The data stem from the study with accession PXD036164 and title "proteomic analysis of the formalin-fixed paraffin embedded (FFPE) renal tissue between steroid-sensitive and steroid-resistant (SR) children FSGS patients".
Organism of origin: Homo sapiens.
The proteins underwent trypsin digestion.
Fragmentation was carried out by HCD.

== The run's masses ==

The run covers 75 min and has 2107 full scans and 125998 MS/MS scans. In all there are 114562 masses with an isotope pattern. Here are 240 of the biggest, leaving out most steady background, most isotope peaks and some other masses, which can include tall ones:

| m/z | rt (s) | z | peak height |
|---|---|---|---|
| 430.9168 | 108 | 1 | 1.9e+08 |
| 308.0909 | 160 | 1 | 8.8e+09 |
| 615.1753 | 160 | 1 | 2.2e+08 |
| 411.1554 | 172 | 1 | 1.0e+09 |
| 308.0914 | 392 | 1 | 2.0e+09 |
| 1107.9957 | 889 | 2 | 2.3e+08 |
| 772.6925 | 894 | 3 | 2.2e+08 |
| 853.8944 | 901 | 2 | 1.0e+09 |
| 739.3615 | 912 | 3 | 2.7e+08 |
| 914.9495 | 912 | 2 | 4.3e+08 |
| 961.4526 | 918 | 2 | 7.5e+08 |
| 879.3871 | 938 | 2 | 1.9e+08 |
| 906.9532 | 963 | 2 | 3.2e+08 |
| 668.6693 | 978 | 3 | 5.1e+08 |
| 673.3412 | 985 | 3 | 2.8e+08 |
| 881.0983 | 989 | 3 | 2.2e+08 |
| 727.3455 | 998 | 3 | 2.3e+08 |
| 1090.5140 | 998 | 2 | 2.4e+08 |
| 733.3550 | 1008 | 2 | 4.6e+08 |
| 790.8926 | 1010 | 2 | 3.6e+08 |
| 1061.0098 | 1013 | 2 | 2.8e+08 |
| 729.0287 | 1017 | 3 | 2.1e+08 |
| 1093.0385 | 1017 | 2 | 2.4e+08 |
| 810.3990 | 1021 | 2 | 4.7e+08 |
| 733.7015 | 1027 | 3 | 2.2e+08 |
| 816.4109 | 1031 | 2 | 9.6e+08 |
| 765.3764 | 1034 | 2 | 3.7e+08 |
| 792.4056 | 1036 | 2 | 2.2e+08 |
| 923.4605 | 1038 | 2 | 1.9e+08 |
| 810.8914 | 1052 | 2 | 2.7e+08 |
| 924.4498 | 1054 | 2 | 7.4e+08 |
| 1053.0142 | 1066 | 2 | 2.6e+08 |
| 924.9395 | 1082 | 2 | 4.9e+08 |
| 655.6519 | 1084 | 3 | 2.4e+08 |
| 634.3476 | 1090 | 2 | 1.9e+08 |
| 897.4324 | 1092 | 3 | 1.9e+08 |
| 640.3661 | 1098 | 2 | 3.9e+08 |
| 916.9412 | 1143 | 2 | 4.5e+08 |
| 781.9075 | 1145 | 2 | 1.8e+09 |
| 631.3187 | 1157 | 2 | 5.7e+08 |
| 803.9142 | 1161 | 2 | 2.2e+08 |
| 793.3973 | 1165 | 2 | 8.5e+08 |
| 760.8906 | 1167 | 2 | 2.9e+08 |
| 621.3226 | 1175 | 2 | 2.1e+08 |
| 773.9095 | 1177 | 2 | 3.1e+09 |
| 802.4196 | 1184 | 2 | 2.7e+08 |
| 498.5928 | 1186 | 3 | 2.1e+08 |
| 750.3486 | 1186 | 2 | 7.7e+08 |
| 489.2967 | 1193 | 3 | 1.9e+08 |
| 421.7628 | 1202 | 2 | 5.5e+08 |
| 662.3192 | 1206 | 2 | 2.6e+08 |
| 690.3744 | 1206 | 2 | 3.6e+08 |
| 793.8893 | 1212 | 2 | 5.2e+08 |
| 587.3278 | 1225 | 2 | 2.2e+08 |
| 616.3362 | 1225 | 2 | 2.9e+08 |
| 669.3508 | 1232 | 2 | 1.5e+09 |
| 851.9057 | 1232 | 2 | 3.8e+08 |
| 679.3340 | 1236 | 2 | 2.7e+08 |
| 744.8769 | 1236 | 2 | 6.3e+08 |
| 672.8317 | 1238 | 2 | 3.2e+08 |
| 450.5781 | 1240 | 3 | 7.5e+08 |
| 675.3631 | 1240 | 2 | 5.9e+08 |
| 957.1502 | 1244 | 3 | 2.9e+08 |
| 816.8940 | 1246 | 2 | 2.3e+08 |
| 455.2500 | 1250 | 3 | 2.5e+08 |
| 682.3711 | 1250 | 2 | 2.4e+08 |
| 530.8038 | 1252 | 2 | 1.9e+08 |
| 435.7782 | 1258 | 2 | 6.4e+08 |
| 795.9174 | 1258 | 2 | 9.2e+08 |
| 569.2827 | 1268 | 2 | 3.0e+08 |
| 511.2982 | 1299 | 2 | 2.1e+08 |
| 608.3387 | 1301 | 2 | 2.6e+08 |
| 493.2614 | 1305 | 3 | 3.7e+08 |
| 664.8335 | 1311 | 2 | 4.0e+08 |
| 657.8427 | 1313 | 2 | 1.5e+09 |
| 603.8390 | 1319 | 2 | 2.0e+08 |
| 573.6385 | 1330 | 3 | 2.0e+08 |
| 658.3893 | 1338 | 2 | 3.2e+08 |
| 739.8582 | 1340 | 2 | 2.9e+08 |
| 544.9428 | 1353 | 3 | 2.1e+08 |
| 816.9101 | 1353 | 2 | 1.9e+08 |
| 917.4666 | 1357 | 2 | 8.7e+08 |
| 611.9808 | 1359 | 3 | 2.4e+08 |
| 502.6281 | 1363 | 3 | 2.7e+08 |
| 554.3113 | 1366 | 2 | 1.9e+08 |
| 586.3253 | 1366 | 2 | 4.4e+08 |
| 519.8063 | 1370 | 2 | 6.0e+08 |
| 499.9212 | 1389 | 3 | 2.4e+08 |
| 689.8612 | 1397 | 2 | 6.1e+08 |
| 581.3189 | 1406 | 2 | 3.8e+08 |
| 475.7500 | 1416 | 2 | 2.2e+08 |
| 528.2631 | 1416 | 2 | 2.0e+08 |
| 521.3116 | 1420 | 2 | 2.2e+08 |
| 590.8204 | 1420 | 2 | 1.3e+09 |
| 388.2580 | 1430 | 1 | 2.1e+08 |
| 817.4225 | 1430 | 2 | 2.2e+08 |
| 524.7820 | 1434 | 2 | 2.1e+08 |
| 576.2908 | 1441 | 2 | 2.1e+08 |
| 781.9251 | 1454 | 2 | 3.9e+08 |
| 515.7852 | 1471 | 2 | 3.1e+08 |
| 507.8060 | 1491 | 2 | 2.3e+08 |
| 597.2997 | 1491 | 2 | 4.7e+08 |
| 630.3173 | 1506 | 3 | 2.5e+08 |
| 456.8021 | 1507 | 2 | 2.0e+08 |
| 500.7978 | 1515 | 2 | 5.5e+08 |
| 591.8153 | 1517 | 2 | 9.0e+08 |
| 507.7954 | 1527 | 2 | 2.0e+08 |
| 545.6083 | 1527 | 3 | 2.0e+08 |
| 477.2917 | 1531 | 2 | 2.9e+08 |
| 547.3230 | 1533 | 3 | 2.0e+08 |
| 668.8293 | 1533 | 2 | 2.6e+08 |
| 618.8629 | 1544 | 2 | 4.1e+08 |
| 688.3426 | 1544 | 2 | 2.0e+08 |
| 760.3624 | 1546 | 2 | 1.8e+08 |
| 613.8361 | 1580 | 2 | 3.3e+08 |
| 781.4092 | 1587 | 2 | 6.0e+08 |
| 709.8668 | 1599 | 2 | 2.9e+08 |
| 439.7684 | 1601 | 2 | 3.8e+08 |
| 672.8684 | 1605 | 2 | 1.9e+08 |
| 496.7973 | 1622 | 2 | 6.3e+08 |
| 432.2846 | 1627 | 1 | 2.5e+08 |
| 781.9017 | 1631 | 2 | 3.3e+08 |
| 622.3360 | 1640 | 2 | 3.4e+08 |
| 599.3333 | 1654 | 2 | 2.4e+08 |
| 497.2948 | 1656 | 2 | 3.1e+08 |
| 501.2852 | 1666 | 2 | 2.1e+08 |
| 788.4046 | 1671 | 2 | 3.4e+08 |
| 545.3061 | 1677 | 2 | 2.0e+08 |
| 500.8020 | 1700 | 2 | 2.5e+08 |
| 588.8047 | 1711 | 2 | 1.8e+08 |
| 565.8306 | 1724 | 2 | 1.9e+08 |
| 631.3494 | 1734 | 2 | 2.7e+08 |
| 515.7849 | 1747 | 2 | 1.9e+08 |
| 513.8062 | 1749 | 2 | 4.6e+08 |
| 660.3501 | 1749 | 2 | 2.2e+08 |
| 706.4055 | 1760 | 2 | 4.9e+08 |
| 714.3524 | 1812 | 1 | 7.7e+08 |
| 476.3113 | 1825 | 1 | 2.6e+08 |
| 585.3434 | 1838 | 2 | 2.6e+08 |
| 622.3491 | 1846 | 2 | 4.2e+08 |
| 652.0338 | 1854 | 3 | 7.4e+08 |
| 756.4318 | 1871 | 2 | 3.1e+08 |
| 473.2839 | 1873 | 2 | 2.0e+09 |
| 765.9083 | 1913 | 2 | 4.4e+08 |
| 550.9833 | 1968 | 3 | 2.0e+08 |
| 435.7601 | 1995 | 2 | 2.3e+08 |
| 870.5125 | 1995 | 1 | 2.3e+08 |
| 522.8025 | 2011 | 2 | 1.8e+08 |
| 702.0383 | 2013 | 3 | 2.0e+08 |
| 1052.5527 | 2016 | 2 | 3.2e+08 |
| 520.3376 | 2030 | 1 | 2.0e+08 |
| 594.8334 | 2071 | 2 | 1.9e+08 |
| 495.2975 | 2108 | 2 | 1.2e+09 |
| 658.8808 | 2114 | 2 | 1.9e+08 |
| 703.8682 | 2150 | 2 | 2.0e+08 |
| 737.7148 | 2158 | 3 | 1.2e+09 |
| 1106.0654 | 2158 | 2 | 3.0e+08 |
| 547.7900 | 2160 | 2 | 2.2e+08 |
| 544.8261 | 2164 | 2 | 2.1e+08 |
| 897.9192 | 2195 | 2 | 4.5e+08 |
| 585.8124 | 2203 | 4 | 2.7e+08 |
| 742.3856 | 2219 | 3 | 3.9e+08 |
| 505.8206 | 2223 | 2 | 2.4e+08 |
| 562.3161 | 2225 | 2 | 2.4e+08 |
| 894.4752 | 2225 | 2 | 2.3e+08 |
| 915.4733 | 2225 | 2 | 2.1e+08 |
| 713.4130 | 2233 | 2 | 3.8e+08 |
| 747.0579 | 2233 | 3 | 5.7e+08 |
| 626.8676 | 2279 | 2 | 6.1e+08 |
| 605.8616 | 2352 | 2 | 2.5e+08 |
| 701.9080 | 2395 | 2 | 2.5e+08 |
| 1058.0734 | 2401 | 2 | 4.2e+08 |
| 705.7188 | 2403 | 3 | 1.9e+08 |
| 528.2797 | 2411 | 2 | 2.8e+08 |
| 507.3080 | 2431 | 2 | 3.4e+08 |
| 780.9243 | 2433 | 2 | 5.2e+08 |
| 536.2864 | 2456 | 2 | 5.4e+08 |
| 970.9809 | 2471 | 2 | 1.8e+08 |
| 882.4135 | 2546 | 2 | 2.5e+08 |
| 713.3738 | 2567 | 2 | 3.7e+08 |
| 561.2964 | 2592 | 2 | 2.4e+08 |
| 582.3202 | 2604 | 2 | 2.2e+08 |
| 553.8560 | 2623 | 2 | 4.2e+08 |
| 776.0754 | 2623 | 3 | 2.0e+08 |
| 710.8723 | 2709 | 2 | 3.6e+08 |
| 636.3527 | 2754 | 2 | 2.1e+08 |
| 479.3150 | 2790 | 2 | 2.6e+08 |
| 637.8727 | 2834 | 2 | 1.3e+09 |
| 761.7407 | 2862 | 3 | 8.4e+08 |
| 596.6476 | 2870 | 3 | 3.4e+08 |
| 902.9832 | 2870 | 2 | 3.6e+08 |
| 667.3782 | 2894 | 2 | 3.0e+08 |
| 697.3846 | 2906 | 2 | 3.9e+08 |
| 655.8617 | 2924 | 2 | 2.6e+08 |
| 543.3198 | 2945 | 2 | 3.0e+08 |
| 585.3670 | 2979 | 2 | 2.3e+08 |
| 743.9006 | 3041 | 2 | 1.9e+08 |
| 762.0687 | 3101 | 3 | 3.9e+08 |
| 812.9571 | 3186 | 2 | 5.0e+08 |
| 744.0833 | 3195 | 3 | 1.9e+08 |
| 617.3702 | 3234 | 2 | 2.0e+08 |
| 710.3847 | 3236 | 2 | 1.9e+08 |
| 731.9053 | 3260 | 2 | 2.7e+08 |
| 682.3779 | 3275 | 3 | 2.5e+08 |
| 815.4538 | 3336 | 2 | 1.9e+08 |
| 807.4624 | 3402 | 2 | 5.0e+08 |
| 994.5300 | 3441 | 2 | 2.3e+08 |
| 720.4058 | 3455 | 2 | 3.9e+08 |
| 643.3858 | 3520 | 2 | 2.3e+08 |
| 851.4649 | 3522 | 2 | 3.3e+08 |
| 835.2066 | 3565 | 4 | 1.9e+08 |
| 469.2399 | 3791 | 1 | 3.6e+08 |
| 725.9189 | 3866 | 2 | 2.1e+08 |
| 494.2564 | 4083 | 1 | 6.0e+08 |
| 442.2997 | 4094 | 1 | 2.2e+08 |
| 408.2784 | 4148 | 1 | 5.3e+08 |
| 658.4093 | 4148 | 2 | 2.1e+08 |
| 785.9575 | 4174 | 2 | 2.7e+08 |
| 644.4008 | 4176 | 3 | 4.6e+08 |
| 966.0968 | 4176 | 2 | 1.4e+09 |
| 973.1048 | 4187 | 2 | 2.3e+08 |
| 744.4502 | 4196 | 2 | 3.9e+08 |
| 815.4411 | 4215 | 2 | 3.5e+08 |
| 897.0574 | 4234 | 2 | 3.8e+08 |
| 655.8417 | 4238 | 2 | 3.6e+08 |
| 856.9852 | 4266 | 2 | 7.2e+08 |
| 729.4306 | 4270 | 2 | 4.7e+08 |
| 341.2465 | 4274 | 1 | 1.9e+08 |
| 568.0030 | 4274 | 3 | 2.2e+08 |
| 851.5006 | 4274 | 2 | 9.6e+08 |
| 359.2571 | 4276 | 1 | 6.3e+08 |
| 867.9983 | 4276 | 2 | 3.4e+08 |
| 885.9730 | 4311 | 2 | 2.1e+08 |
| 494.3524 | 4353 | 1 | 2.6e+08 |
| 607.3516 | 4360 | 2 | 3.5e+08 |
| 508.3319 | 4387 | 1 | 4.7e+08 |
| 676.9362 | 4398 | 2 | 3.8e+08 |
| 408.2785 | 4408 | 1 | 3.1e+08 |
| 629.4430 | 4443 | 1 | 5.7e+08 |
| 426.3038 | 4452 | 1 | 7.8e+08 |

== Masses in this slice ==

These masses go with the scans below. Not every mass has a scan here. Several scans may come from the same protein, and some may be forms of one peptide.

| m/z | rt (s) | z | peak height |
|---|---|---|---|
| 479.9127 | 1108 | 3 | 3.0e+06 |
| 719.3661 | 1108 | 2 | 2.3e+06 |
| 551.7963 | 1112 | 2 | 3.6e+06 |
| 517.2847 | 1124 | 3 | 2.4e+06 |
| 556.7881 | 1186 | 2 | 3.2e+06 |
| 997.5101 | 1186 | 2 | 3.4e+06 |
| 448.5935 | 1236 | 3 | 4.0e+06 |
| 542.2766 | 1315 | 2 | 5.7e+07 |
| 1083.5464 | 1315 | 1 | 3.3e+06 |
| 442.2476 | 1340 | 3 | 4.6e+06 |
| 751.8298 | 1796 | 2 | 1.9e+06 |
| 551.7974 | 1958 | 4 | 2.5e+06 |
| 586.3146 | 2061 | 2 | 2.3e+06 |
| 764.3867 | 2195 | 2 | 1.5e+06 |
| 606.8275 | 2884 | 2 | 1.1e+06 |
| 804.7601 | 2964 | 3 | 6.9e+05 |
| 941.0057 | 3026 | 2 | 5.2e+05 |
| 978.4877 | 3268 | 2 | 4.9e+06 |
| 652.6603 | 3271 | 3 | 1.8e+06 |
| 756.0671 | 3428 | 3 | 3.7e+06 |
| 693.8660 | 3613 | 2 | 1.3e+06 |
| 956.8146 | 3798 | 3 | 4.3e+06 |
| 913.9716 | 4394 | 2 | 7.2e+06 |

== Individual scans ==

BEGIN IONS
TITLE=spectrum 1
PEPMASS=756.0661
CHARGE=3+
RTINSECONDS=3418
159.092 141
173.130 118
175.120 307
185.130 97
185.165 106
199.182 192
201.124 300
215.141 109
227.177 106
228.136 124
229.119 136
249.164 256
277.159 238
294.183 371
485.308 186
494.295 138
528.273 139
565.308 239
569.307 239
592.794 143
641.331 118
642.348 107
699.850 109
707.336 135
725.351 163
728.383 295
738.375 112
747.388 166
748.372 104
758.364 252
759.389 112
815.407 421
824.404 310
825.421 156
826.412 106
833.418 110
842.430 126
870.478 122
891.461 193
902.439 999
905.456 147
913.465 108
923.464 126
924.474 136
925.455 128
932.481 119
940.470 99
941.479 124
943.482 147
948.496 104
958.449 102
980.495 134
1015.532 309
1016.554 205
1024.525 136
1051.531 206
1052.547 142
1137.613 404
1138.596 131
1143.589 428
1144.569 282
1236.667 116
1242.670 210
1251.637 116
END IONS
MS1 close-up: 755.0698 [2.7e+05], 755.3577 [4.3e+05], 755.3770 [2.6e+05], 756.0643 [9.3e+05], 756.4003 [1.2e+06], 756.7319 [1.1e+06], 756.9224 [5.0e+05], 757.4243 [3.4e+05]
Peak labels:
y1+ +R: 175.120
y4+ +YVQ: 565.308
y5+ +Y: 728.383
y6+ +S: 815.407
y7+ +S: 902.439
y8+ +I: 1015.532
y10+ +GA: 1143.589
y11+ +V: 1242.670
b2+ +LS: 201.124
b5+ +PPV: 494.295
b9+: 925.455
b10+ +V: 1024.525
b13+ +VGA: 1251.637
a2+: 173.130
int VGA: 228.136
int PPV: 294.183
Hits:
  LSPPVPSC[+57.0215]SVVGAISSYYVQR [0.99]
Protein: Xylulose kinase (XYLB, O75191)

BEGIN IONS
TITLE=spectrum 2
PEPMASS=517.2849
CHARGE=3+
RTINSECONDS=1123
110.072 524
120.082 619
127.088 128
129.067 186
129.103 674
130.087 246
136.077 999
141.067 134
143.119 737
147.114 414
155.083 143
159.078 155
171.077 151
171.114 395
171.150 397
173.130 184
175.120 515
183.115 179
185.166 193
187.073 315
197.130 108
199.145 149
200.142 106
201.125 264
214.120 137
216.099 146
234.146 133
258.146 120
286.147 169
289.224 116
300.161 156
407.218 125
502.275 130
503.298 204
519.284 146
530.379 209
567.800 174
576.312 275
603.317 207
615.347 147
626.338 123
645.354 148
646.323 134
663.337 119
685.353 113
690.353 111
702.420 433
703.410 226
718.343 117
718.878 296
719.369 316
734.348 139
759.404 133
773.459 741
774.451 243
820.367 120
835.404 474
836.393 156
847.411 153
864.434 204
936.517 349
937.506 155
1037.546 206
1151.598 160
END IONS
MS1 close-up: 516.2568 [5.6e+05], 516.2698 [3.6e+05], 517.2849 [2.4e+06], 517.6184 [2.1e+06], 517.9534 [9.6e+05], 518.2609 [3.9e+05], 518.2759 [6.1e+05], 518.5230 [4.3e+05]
Peak labels:
y1+ +K: 147.114
y2+ +K[+14.0157]: 289.224
y4+ +LQ: 530.379
y6+ +GD: 702.420
y7+ +A: 773.459
y8+ +Y: 936.517
y9+ +T: 1037.546
y9++: 519.284
y10+ +N: 1151.598
y10++: 576.312
y12++ +EV: 690.353
y13++ +G: 718.878
b2+ +LG: 171.114
b3+ +E: 300.161
y1-H2O+: 129.103
y1-NH3+: 130.087
y10-NH3++: 567.800
a2+: 143.119
imm Y: 136.077
Hits:
  LGEVNTYAGDLQK[+14.0157]K [0.90]
Protein: Apolipoprotein A-IV (APOA4, P06727)

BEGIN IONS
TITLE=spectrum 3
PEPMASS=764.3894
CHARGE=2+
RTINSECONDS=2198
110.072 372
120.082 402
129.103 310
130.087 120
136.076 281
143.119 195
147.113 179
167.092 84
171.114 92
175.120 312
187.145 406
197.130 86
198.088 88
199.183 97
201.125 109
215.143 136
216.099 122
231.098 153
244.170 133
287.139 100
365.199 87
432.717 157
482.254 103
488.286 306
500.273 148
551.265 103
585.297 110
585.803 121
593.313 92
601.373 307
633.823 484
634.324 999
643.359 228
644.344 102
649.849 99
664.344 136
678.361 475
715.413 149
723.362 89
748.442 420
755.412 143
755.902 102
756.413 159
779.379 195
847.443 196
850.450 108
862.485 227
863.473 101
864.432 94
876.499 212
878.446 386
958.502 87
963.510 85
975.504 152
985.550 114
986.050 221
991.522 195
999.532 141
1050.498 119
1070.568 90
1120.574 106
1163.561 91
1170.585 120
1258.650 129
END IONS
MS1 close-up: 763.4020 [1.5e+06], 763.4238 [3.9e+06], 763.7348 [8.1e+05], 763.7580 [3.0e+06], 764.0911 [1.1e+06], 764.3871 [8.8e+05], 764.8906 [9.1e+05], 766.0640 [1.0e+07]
Peak labels:
y1+ +R: 175.120
y8+: 1050.498
y9+ +L: 1163.561
b2+ +LG: 171.114
b4+ +GH: 365.199
b6+ +LD: 593.313
a2+: 143.119
imm H: 110.072
imm F: 120.082
Hits:
  LGGHLDQQVEEFR [0.40]
Protein: Apolipoprotein A-IV (APOA4, P06727), if the peptide is right

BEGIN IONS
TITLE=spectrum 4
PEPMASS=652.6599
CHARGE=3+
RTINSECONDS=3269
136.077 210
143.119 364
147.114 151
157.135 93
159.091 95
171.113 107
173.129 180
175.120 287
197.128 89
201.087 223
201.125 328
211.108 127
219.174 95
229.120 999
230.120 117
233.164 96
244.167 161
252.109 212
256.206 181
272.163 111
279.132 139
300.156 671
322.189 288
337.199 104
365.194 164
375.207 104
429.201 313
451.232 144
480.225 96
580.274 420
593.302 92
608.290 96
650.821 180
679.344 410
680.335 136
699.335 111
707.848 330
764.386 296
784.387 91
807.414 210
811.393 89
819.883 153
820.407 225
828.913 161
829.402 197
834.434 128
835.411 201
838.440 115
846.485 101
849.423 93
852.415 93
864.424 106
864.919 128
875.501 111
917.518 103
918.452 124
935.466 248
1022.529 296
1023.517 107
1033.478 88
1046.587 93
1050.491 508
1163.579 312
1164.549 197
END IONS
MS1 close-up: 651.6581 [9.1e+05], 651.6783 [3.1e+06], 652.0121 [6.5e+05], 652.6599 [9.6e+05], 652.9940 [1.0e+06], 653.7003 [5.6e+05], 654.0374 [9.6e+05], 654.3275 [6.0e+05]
Peak labels:
y1+ +R: 175.120
y2+ +F: 322.189
y3+ +E: 451.232
y4+ +E: 580.274
y5+ +V: 679.344
y6+ +Q: 807.414
y7+ +Q: 935.466
y8+ +D: 1050.491
y9+ +L: 1163.579
y10++ +H: 650.821
y12++ +GG: 707.848
y13++ +L: 764.386
y14++ +E: 828.913
y15++ +A: 864.424
b2+ +[+27.9949]-SL: 229.120
b3+ +A: 300.156
b4+ +E: 429.201
y8-NH3+: 1033.478
y12-NH3++: 699.335
b2-H2O+: 211.108
b13-NH3++: 680.335
a2+: 201.125
a3+: 272.163
int LG-CO: 143.119
int LG: 171.113
int AE: 201.087
int GGH: 252.109
int LGGH: 365.194
y15++ 13C: 864.919
Hits:
  [+27.9949]-SLAELGGHLDQQVEEFR [0.90]
Protein: Apolipoprotein A-IV (APOA4, P06727)

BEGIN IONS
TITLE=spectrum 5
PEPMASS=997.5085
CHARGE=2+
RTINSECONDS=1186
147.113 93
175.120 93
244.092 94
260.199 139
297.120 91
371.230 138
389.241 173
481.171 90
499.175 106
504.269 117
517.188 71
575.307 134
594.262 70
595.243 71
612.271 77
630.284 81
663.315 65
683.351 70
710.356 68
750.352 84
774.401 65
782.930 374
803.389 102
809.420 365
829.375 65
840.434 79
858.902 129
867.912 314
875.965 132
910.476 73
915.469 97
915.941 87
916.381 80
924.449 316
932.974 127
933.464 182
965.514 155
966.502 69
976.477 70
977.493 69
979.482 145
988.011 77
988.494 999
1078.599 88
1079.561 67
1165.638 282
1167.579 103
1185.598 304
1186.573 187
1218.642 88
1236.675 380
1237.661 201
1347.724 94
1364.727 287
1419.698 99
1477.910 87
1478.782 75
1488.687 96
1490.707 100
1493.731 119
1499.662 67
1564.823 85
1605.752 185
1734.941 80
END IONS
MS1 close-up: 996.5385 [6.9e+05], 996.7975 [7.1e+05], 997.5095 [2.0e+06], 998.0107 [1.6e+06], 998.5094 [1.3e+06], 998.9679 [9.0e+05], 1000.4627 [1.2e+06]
Peak labels:
y1+ +K: 147.113
y2+ +L: 260.199
y3+ +E: 389.241
y4+ +D: 504.269
y5+ +A: 575.307
y7+ +PH: 809.420
y8+ +R: 965.514
y9+ +L: 1078.599
y10+ +S: 1165.638
y11+ +A: 1236.675
y12+ +Q: 1364.727
y14+ +SL: 1564.823
y14++: 782.930
y15++ +D: 840.434
y16++ +A: 875.965
y17++ +N: 932.974
b2+ +EN: 244.092
b5+ +ADS: 517.188
b6+ +L: 630.284
b8+ +QA: 829.375
b11+ +SLR: 1185.598
b13+ +PH: 1419.698
b13++: 710.356
b14+ +A: 1490.707
b15+ +D: 1605.752
b15++: 803.389
b16++ +E: 867.912
b17++ +L: 924.449
y3-H2O+: 371.230
y11-H2O+: 1218.642
y12-NH3+: 1347.724
y14-NH3++: 774.401
b3-H2O+: 297.120
b5-H2O+: 499.175
b6-H2O+: 612.271
b11-H2O+: 1167.579
b16-H2O++: 858.902
b17-NH3++: 915.941
parent-H2O++: 988.494
int PHADEL: 663.315
Hits:
  ENADSLQASLRPHADELK [0.99]
Protein: Apolipoprotein A-IV (APOA4, P06727)

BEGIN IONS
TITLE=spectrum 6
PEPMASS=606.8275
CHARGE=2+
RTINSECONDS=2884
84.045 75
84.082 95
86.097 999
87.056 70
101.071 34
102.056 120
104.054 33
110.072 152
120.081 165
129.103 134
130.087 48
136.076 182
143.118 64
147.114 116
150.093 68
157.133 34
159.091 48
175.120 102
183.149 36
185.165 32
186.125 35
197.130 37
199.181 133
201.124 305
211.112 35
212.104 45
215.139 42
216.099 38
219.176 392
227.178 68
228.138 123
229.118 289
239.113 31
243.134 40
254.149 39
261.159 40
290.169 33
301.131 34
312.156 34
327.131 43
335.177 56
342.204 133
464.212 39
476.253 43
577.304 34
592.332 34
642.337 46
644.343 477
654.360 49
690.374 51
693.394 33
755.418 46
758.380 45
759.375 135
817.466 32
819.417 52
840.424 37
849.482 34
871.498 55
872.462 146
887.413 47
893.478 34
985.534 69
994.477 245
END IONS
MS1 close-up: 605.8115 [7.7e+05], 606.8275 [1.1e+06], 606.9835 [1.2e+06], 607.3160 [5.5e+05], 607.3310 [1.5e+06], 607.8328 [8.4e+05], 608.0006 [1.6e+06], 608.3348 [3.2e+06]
Peak labels:
y1+ +K: 147.114
y3+ +MG: 335.177
y6+ +GHL: 642.337
y7+ +L: 755.418
y1-H2O+: 129.103
y1-NH3+: 130.087
y2-H2O+: 186.125
b3-H2O+: 327.131
a1+: 102.056
a2+: 216.099
imm K-NH3: 84.082
imm L/I: 86.097
imm N: 87.056
imm M: 104.054
imm H: 110.072
Hits:
  [+27.9949]-TNTLLGHLMGK [0.30]
  TNT[+27.9949]LLGHLMGK [0.10]
The site of the modification is ambiguous.
Protein: Laminin subunit alpha-5 (LAMA5, O15230), if the peptide is right

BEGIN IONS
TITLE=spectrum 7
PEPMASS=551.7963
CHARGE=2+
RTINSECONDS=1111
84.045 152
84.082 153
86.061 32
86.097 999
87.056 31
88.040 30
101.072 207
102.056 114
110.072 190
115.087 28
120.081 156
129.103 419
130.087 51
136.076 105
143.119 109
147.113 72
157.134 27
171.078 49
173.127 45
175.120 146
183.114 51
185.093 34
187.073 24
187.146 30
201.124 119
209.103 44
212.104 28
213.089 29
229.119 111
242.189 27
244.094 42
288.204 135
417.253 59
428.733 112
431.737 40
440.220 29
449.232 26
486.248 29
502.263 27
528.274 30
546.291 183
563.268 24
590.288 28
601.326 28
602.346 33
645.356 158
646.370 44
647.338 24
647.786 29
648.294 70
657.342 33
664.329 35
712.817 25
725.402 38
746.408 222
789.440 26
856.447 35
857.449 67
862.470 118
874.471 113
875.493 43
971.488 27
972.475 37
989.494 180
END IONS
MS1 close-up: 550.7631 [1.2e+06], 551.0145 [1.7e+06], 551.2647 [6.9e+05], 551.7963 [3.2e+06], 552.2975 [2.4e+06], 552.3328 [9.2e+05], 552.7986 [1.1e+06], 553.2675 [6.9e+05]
Peak labels:
y1+ +R: 175.120
y2+ +L: 288.204
y4+ +EE: 546.291
y5+ +V: 645.356
y6+ +T: 746.408
y7+ +Q: 874.471
y8+ +D: 989.494
b2+ +ID: 229.119
y7-NH3+: 857.449
y7-H2O++: 428.733
y8-H2O+: 971.488
y8-NH3+: 972.475
y8-H2O++: 486.248
b4-H2O+: 440.220
a2+: 201.124
int DQ: 244.094
imm E-H2O: 84.045
imm L/I: 86.097
imm D: 88.040
imm Q: 101.072
imm E: 102.056
Hits:
  IDQTVEELR [0.99]
Protein: Apolipoprotein A-IV (APOA4, P06727)

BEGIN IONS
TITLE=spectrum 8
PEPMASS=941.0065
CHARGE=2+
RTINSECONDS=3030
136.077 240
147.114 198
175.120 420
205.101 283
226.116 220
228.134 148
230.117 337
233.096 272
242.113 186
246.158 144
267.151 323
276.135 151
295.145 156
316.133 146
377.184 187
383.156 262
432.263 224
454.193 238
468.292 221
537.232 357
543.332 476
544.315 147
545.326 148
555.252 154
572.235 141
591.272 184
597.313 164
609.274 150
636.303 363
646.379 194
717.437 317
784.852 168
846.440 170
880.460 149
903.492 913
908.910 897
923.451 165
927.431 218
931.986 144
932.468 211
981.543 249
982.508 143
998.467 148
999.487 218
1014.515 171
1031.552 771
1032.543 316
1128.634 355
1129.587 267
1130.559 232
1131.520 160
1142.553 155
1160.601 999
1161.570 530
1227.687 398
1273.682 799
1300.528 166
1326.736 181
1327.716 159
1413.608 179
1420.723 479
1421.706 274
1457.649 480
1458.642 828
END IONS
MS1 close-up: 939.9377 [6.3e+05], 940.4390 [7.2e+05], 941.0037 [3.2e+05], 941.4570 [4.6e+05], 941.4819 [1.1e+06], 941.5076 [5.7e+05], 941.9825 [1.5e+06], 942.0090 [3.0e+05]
Peak labels:
y1+ +R: 175.120
y5+: 543.332
y9+: 981.543
y10+ +F: 1128.634
y11+ +V: 1227.687
y12+ +V: 1326.736
b3+ +[+27.9949]-EPQ: 383.156
b4+ +A: 454.193
b5-H2O+: 537.232
b6-H2O+: 636.303
parent-H2O++: 931.986
parent-NH3++: 932.468
Hits:
  [+27.9949]-EPQATVVFTTHVPTLGR [0.85]
Protein: Laminin subunit alpha-5 (LAMA5, O15230)

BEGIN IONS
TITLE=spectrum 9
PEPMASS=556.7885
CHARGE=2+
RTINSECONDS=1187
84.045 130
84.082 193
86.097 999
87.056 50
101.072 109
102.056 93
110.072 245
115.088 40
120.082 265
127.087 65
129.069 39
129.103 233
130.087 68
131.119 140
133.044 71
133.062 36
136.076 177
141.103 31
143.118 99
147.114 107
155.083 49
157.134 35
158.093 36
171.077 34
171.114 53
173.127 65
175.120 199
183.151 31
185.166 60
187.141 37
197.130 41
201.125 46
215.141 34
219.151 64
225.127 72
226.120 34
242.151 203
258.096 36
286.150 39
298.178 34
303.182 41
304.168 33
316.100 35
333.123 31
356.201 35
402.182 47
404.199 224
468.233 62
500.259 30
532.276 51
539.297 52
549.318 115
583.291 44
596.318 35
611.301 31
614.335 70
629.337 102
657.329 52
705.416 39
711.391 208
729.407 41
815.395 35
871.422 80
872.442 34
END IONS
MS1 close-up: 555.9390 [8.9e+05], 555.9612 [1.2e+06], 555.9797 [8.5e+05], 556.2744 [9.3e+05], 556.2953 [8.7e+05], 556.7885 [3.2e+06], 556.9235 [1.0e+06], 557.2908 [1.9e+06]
Peak labels:
y1+ +K: 147.114
y3+ +PC[+57.0215]: 404.199
y5+ +PL: 614.335
y6+ +P: 711.391
y6++: 356.201
y7+ +C[+57.0215]: 871.422
b2+ +LQ: 242.151
b3+ +C[+57.0215]: 402.182
y1-H2O+: 129.103
y1-NH3+: 130.087
y4-NH3+: 500.259
b2-NH3+: 225.127
int C[+57.0215]PPL: 468.233
imm Q-NH3: 84.045
imm K-NH3: 84.082
imm L/I: 86.097
imm Q: 101.072
imm C(cam): 133.044
Hits:
  LQC[+57.0215]PPLPC[+57.0215]K [0.99]
Protein: Kielin/chordin-like protein (KCP, Q6ZWJ8)

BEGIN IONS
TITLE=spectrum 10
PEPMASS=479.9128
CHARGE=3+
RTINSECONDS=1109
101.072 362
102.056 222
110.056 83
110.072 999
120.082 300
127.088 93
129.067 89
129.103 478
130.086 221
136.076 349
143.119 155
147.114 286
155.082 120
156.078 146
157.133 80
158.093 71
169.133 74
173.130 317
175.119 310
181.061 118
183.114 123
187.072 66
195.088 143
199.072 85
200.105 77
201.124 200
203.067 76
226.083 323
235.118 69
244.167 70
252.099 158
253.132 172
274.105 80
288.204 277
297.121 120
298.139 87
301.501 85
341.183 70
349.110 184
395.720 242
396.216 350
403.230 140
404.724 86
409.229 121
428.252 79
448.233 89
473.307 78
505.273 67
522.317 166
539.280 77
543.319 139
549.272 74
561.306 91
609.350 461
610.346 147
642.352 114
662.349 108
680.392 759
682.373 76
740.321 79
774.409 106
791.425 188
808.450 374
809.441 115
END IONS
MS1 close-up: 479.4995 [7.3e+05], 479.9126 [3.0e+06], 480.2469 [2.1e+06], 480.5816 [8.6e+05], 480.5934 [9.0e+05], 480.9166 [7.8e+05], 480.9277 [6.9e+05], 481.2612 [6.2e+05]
Compared with scan 5, the neutral mass is about 556.29 Da lighter. Shifted by that mass: that scan's y7+ to 253.132 (y2+ here), y8+ to 409.229 (y3+ here), y9+ to 522.317 (y4+ here), y10+ to 609.350 (y5+ here), y11+ to 680.392 (y6+ here).
Peak labels:
y1+ +H: 156.078
y2+ +P: 253.132
y3+ +R: 409.229
y4+ +L: 522.317
y5+ +S: 609.350
y6+ +A: 680.392
y7+ +Q: 808.450
y7++: 404.724
y7-NH3+: 791.425
y7-H2O++: 395.720
y7-NH3++: 396.216
b2-H2O+: 226.083
b3-H2O+: 297.121
b7-H2O+: 740.321
a1+: 102.056
int SL-CO: 173.130
int SL-H2O: 183.114
int AD: 187.072
int QA: 200.105
int SL: 201.124
int DS: 203.067
int ADS: 274.105
imm Q: 101.072
imm H: 110.072
Hits:
  ENADSLQASLRPH [0.99]
Protein: Apolipoprotein A-IV (APOA4, P06727)

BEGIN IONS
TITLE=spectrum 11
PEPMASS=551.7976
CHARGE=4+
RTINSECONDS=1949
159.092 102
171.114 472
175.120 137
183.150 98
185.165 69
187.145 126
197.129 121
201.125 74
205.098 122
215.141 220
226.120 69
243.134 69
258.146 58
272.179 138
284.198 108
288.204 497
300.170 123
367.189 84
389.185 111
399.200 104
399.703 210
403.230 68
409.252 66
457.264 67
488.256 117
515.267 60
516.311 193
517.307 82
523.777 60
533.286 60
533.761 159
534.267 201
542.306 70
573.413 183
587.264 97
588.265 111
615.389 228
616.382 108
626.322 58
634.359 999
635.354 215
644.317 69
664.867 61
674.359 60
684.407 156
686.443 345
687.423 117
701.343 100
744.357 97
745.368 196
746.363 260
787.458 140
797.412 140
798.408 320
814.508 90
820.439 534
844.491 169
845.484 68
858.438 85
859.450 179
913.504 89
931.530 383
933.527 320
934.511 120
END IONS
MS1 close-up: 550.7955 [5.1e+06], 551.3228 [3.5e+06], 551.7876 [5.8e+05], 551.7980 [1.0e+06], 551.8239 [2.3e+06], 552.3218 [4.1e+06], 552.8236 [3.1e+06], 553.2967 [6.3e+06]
Peak labels:
y1+ +R: 175.120
y2+ +L: 288.204
y3+ +D: 403.230
y11++: 664.867
b2+ +LG: 171.114
b6+: 533.286
Hits:
  LGPHAGDVEGHLSFLEK[+14.0157]DLR [0.25]
  LGPHAGDVEGHLSFLE[+14.0157]KDLR [0.10]
The site of the modification is ambiguous.
Protein: Apolipoprotein A-IV (APOA4, P06727), if the peptide is right

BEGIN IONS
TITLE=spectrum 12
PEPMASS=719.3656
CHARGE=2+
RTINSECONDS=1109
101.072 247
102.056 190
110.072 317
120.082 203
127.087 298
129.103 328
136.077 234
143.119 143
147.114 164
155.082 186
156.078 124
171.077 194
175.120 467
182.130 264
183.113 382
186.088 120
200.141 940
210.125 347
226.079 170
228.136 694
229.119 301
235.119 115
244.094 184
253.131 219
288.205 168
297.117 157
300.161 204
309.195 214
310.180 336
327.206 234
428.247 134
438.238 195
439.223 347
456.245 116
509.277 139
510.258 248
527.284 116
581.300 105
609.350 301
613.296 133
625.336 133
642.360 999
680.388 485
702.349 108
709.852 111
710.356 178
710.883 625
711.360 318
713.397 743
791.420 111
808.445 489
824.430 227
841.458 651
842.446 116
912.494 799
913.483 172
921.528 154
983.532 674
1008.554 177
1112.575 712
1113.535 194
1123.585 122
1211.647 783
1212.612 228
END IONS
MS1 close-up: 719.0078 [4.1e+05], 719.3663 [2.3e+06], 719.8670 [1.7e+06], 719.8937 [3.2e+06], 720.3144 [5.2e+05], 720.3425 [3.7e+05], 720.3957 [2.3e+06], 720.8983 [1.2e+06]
The same neutral mass as scan 10, at another charge and at about the same time. The peaks in common include scan 10's y1+, y2+, y5+, y6+ and y7+.
Peak labels:
y1+ +H: 156.078
y2+ +P: 253.131
y5+ +SLR: 609.350
y6+ +A: 680.388
y7+ +Q: 808.445
y8+ +L: 921.528
y9+ +S: 1008.554
y10+ +D: 1123.585
b2+ +EN: 244.094
y2-H2O+: 235.119
y7-NH3+: 791.420
b2-H2O+: 226.079
b3-H2O+: 297.117
a1+: 102.056
parent-H2O++: 710.356
imm Q: 101.072
imm H: 110.072
Hits:
  ENADSLQASLRPH [0.99]
Protein: Apolipoprotein A-IV (APOA4, P06727)

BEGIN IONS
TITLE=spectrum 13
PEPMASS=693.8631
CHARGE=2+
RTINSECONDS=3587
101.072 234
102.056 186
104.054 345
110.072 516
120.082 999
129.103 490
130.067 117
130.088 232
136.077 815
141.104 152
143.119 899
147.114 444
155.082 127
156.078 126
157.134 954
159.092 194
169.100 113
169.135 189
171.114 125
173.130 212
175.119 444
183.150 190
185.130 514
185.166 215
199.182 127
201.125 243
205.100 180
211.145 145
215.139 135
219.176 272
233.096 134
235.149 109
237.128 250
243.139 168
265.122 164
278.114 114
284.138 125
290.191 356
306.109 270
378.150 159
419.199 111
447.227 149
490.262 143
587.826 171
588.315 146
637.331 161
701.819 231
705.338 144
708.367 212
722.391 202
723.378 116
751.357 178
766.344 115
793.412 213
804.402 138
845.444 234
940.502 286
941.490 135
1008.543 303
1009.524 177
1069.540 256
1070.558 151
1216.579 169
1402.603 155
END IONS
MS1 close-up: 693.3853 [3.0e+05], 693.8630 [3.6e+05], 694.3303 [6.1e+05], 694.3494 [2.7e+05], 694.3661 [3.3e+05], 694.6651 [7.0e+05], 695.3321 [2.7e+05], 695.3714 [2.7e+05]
Peak labels: nothing assigned
Hits: unknown

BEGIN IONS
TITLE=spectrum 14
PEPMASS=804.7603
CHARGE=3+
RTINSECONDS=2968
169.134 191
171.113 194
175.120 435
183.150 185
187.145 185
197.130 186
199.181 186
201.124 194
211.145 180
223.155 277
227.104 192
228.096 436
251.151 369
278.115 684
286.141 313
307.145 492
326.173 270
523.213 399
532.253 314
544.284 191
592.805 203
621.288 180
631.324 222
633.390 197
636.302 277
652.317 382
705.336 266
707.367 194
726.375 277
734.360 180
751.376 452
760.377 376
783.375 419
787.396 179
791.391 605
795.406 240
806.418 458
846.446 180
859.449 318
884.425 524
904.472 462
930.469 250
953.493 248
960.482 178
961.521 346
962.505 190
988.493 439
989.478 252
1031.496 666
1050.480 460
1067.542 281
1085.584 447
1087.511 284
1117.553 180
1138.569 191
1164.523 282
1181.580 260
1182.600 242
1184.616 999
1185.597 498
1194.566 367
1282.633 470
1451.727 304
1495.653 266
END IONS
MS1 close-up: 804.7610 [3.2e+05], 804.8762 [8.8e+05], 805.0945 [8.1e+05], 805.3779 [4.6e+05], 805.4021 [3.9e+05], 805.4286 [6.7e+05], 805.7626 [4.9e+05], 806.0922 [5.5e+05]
Peak labels:
y2+ +C[+57.0215]K: 307.145
y6+: 707.367
y12+: 1451.727
y12++: 726.375
b2+ +HL: 251.151
b6+: 652.317
b7+ +V: 751.376
b9+ +PI: 961.521
b7-NH3+: 734.360
b14-NH3++: 795.406
a2+: 223.155
Hits:
  HLANTDVPIPTHYFVVLTSC[+57.0215]K [0.90]
Protein: Ectonucleotide pyrophosphatase/phosphodiesterase family member 3 (ENPP3, O14638)

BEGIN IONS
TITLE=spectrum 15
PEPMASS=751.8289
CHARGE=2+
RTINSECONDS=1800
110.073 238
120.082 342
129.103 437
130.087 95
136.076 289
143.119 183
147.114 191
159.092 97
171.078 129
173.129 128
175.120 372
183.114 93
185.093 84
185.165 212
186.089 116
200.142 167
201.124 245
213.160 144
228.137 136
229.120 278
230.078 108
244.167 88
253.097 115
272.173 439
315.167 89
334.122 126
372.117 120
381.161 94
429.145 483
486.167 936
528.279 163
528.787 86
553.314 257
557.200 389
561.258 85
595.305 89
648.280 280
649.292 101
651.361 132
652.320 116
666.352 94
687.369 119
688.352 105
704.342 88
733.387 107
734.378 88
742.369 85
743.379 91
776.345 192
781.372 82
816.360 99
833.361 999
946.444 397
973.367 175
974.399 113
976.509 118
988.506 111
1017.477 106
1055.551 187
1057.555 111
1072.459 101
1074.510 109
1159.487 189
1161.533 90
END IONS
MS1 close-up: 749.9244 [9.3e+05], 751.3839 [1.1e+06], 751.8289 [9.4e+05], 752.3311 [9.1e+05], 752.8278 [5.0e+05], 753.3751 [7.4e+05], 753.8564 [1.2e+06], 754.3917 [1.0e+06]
Peak labels:
y1+ +R: 175.120
y2+ +P: 272.173
y5+ +SC[+57.0215]E: 648.280
y6+ +Q: 776.345
y7+ +G: 833.361
y8+ +L: 946.444
y9+ +A: 1017.477
y10+ +G: 1074.510
b4+: 429.145
b5+ +G: 486.167
b6+ +A: 557.200
int GGA: 186.089
int IGG: 228.137
Hits:
  C[+39.9949]DIGGALGQSC[+57.0215]EPR [0.70]
Protein: Laminin subunit alpha-5 (LAMA5, O15230), if the peptide is right

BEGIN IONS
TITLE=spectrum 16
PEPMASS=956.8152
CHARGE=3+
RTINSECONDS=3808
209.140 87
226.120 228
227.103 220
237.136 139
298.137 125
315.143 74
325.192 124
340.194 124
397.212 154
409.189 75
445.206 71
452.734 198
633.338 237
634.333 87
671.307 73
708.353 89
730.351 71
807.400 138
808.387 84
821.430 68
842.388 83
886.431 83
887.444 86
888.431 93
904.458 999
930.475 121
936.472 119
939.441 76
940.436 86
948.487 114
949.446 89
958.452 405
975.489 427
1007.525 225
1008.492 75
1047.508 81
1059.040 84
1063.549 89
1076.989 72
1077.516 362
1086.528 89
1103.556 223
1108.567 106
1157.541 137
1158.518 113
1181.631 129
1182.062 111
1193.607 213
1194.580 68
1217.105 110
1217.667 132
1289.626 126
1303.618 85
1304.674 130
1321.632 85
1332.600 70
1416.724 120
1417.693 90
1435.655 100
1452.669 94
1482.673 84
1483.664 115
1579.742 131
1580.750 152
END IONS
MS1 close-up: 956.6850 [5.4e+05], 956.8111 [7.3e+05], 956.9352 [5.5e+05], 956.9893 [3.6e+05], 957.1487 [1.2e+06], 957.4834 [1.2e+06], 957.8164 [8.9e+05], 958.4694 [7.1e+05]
Peak labels:
y7+: 807.400
y8+ +P: 904.458
y8++: 452.734
y9+ +A: 975.489
y10+ +Q: 1103.556
y11+ +W: 1289.626
y12+ +Y: 1452.669
b2+ +HV: 237.136
b6+: 633.338
b9+ +PEA: 930.475
b10+ +F: 1077.516
b12+ +PE: 1303.618
b13+ +L: 1416.724
y8-H2O+: 886.431
y9-NH3+: 958.452
y10-NH3+: 1086.528
y12-NH3+: 1435.655
y15-H2O++: 887.444
y21-H2O++: 1194.580
a2+: 209.140
int PE: 227.103
int VPEA: 397.212
int PEAFPE: 671.307
Hits:
  HVPEAVPEAFPELYWQAPPSYLGDR [0.90]
Protein: Laminin subunit alpha-5 (LAMA5, O15230)

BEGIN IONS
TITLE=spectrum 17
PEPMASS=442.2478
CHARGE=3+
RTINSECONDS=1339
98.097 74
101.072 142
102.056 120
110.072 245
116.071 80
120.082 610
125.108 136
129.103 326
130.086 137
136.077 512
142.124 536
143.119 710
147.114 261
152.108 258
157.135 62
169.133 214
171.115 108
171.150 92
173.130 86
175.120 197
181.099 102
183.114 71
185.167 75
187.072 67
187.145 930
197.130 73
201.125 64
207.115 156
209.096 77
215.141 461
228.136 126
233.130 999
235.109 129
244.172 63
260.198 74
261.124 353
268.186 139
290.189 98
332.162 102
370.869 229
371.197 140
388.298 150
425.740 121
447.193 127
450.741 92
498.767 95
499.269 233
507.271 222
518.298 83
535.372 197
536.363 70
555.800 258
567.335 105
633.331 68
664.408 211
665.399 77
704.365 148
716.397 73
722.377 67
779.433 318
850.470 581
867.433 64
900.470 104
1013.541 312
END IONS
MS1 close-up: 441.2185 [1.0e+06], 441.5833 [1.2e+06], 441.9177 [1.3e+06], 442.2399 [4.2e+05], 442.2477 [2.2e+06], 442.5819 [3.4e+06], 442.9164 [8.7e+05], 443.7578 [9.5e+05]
Peak labels:
y1+ +K: 147.114
y3+ +K[+14.0157]V: 388.298
y4+ +F: 535.372
y4++: 268.186
y5+ +E: 664.408
y6+ +D: 779.433
y7+ +A: 850.470
y7++: 425.740
y8+ +Y: 1013.541
y8++: 507.271
y9++ +P: 555.800
y9+++: 370.869
b2+ +LT: 215.141
y1-H2O+: 129.103
y1-NH3+: 130.086
y8-NH3++: 498.767
b2-H2O+: 197.130
a2+: 187.145
int AD: 187.072
int YA-CO: 207.115
int PY-CO: 233.130
int YA: 235.109
int PY: 261.124
int FK[+14.0157]: 290.189
int PYA: 332.162
int PYAD: 447.193
int EFK[+14.0157]V: 518.298
imm E: 102.056
imm F: 120.082
imm Y: 136.077
Hits:
  LTPYADEFK[+14.0157]VK [0.65]
Protein: Apolipoprotein A-IV (APOA4, P06727), if the peptide is right

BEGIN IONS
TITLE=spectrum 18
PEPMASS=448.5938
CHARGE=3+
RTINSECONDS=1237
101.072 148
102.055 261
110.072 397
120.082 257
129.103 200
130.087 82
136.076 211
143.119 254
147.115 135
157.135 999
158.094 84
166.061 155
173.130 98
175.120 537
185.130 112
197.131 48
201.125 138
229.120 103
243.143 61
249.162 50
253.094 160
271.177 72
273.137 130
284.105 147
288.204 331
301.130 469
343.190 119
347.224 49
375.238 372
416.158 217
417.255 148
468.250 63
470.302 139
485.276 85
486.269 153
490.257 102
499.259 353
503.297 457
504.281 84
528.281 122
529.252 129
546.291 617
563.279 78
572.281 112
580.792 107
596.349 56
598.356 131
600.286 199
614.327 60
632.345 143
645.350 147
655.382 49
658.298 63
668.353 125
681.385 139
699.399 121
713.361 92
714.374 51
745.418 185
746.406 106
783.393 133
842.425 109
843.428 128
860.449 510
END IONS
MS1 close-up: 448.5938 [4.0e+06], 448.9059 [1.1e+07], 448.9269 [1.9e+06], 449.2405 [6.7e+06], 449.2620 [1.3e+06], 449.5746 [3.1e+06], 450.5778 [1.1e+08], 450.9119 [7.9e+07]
Relative to scan 7, the neutral mass is about 241.18 Da heavier. Recurring here: that scan's y1+, y2+, y4+, y5+ and y6+. Shifted by that mass: scan 7's b2+ to 470.302 (b4+ here).
Peak labels:
y1+ +R: 175.120
y2+ +L: 288.204
y4+ +EE: 546.291
y5+ +V: 645.350
y6+ +T: 746.406
b4+: 470.302
b5+ +Q: 598.356
b6+ +T: 699.399
y1-NH3+: 158.094
y2-NH3+: 271.177
y4-H2O+: 528.281
y10-NH3++: 614.327
b6-H2O+: 681.385
imm Q: 101.072
imm E: 102.055
Hits:
  VK[+14.0157]IDQTVEELR [0.70]
  VKID[+14.0157]QTVEELR [0.20]
The site of the modification is ambiguous.
Protein: Apolipoprotein A-IV (APOA4, P06727)

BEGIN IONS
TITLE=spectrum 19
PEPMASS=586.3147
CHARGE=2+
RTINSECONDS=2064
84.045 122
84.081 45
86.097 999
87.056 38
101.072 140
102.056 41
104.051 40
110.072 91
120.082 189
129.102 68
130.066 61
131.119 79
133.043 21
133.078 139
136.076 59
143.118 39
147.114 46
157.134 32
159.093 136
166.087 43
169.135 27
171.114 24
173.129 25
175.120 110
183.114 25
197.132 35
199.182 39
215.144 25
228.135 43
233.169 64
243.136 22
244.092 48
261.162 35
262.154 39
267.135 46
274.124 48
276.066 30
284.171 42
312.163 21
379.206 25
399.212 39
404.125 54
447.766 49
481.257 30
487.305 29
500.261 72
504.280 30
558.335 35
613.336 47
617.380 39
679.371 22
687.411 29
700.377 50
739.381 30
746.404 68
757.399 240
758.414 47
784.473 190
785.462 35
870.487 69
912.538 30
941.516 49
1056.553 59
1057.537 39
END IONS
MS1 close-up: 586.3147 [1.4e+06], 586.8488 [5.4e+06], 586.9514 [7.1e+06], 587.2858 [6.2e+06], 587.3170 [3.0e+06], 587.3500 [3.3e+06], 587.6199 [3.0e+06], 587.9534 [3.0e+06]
Peak labels:
y1+ +F: 166.087
y2+ +T: 267.135
y6+: 679.371
b2+ +LN: 228.135
int HQL: 379.206
imm E-H2O: 84.045
imm L/I: 86.097
imm N: 87.056
imm Q: 101.072
imm E: 102.056
imm H: 110.072
imm F: 120.082
Hits:
  LNHQLEGLTF [0.30]
Protein: Apolipoprotein A-IV (APOA4, P06727), if the peptide is right

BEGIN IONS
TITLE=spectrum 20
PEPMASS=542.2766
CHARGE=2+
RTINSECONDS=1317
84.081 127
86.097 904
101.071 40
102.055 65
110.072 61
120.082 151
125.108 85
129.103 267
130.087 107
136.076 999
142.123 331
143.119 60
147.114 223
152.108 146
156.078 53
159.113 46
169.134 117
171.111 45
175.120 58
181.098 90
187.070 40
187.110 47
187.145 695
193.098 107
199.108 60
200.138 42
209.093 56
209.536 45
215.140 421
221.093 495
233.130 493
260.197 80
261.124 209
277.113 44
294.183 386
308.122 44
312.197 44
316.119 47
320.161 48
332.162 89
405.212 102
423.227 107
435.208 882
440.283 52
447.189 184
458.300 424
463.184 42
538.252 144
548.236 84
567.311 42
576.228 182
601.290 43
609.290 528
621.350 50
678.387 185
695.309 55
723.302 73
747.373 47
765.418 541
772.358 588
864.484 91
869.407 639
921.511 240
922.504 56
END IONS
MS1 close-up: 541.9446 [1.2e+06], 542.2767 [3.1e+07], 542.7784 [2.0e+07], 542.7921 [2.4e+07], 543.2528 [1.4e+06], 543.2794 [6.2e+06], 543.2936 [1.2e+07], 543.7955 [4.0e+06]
Peak labels:
y1+ +K: 147.114
y2+ +F: 294.183
y3+ +E: 423.227
y4+ +D: 538.252
y5+ +A: 609.290
y6+ +Y: 772.358
y7+ +P: 869.407
y7++: 435.208
b2+ +LT: 215.140
b3+ +P: 312.197
y1-H2O+: 129.103
y1-NH3+: 130.087
y3-H2O+: 405.212
a2+: 187.145
int TP-H2O: 181.098
int TP: 199.108
int PY-CO: 233.130
int PY: 261.124
int ADE: 316.119
int PYA: 332.162
int PYAD: 447.189
int ADEF: 463.184
int PYADEF: 723.302
imm K-NH3: 84.081
imm L/I: 86.097
imm E: 102.055
imm F: 120.082
imm Y: 136.076
Hits:
  LTPYADEFK [0.99]
Protein: Apolipoprotein A-IV (APOA4, P06727)
Probable co-eluting peptide: YGVSGYPTLK, 2+, precursor 542.79. Ions: b2+ 221.093, y2+ 260.197, b3+ 320.161, y4+ 458.300, y6+ 678.387, y7+ 765.418, y8+ 864.484, y9+ 921.511

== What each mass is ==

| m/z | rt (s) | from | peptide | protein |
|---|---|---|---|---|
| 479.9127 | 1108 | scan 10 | ENADSLQASLRPH | APOA4 |
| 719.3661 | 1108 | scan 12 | ENADSLQASLRPH | APOA4 |
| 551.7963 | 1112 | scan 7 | IDQTVEELR | APOA4 |
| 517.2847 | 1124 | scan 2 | LGEVNTYAGDLQK[+14.0157]K | APOA4 |
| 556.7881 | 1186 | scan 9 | LQC[+57.0215]PPLPC[+57.0215]K | KCP |
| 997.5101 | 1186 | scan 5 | ENADSLQASLRPHADELK | APOA4 |
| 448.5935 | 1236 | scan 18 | VK[+14.0157]IDQTVEELR (site uncertain) | APOA4 |
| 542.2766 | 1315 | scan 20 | LTPYADEFK | APOA4 |
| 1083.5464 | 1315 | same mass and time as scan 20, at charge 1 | LTPYADEFK | APOA4 |
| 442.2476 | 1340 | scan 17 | LTPYADEFK[+14.0157]VK (uncertain) | APOA4, if the peptide is right |
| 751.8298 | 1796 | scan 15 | C[+39.9949]DIGGALGQSC[+57.0215]EPR (uncertain) | LAMA5, if the peptide is right |
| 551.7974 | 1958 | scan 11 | LGPHAGDVEGHLSFLEK[+14.0157]DLR (only a guess) | APOA4, if the peptide is right |
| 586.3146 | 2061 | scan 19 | LNHQLEGLTF (only a guess) | APOA4, if the peptide is right |
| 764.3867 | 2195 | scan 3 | LGGHLDQQVEEFR (only a guess) | APOA4, if the peptide is right |
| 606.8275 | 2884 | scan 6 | [+27.9949]-TNTLLGHLMGK (only a guess) | LAMA5, if the peptide is right |
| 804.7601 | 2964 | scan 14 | HLANTDVPIPTHYFVVLTSC[+57.0215]K | ENPP3 |
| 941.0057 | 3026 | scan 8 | [+27.9949]-EPQATVVFTTHVPTLGR | LAMA5 |
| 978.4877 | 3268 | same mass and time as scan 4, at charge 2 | [+27.9949]-SLAELGGHLDQQVEEFR | APOA4 |
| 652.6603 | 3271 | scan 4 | [+27.9949]-SLAELGGHLDQQVEEFR | APOA4 |
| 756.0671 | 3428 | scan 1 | LSPPVPSC[+57.0215]SVVGAISSYYVQR | XYLB |
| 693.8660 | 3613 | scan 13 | unassigned | - |
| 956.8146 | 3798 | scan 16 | HVPEAVPEAFPELYWQAPPSYLGDR | LAMA5 |
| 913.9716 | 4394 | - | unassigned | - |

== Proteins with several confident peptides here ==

- Scans 2, 4, 5, 7, 10, 12, 18 and 20: 7 peptides of Apolipoprotein A-IV (APOA4, P06727). These scans cover residues 66-79, 170-187, 201-220 and 288-304 of its 396 residues. Scans 3, 11, 17 and 19 may belong here too.
- Scans 8 and 16: 2 peptides of Laminin subunit alpha-5 (LAMA5, O15230). These scans cover residues 1282-1298 and 1680-1704 of its 3695 residues. Scans 6 and 15 may belong here too.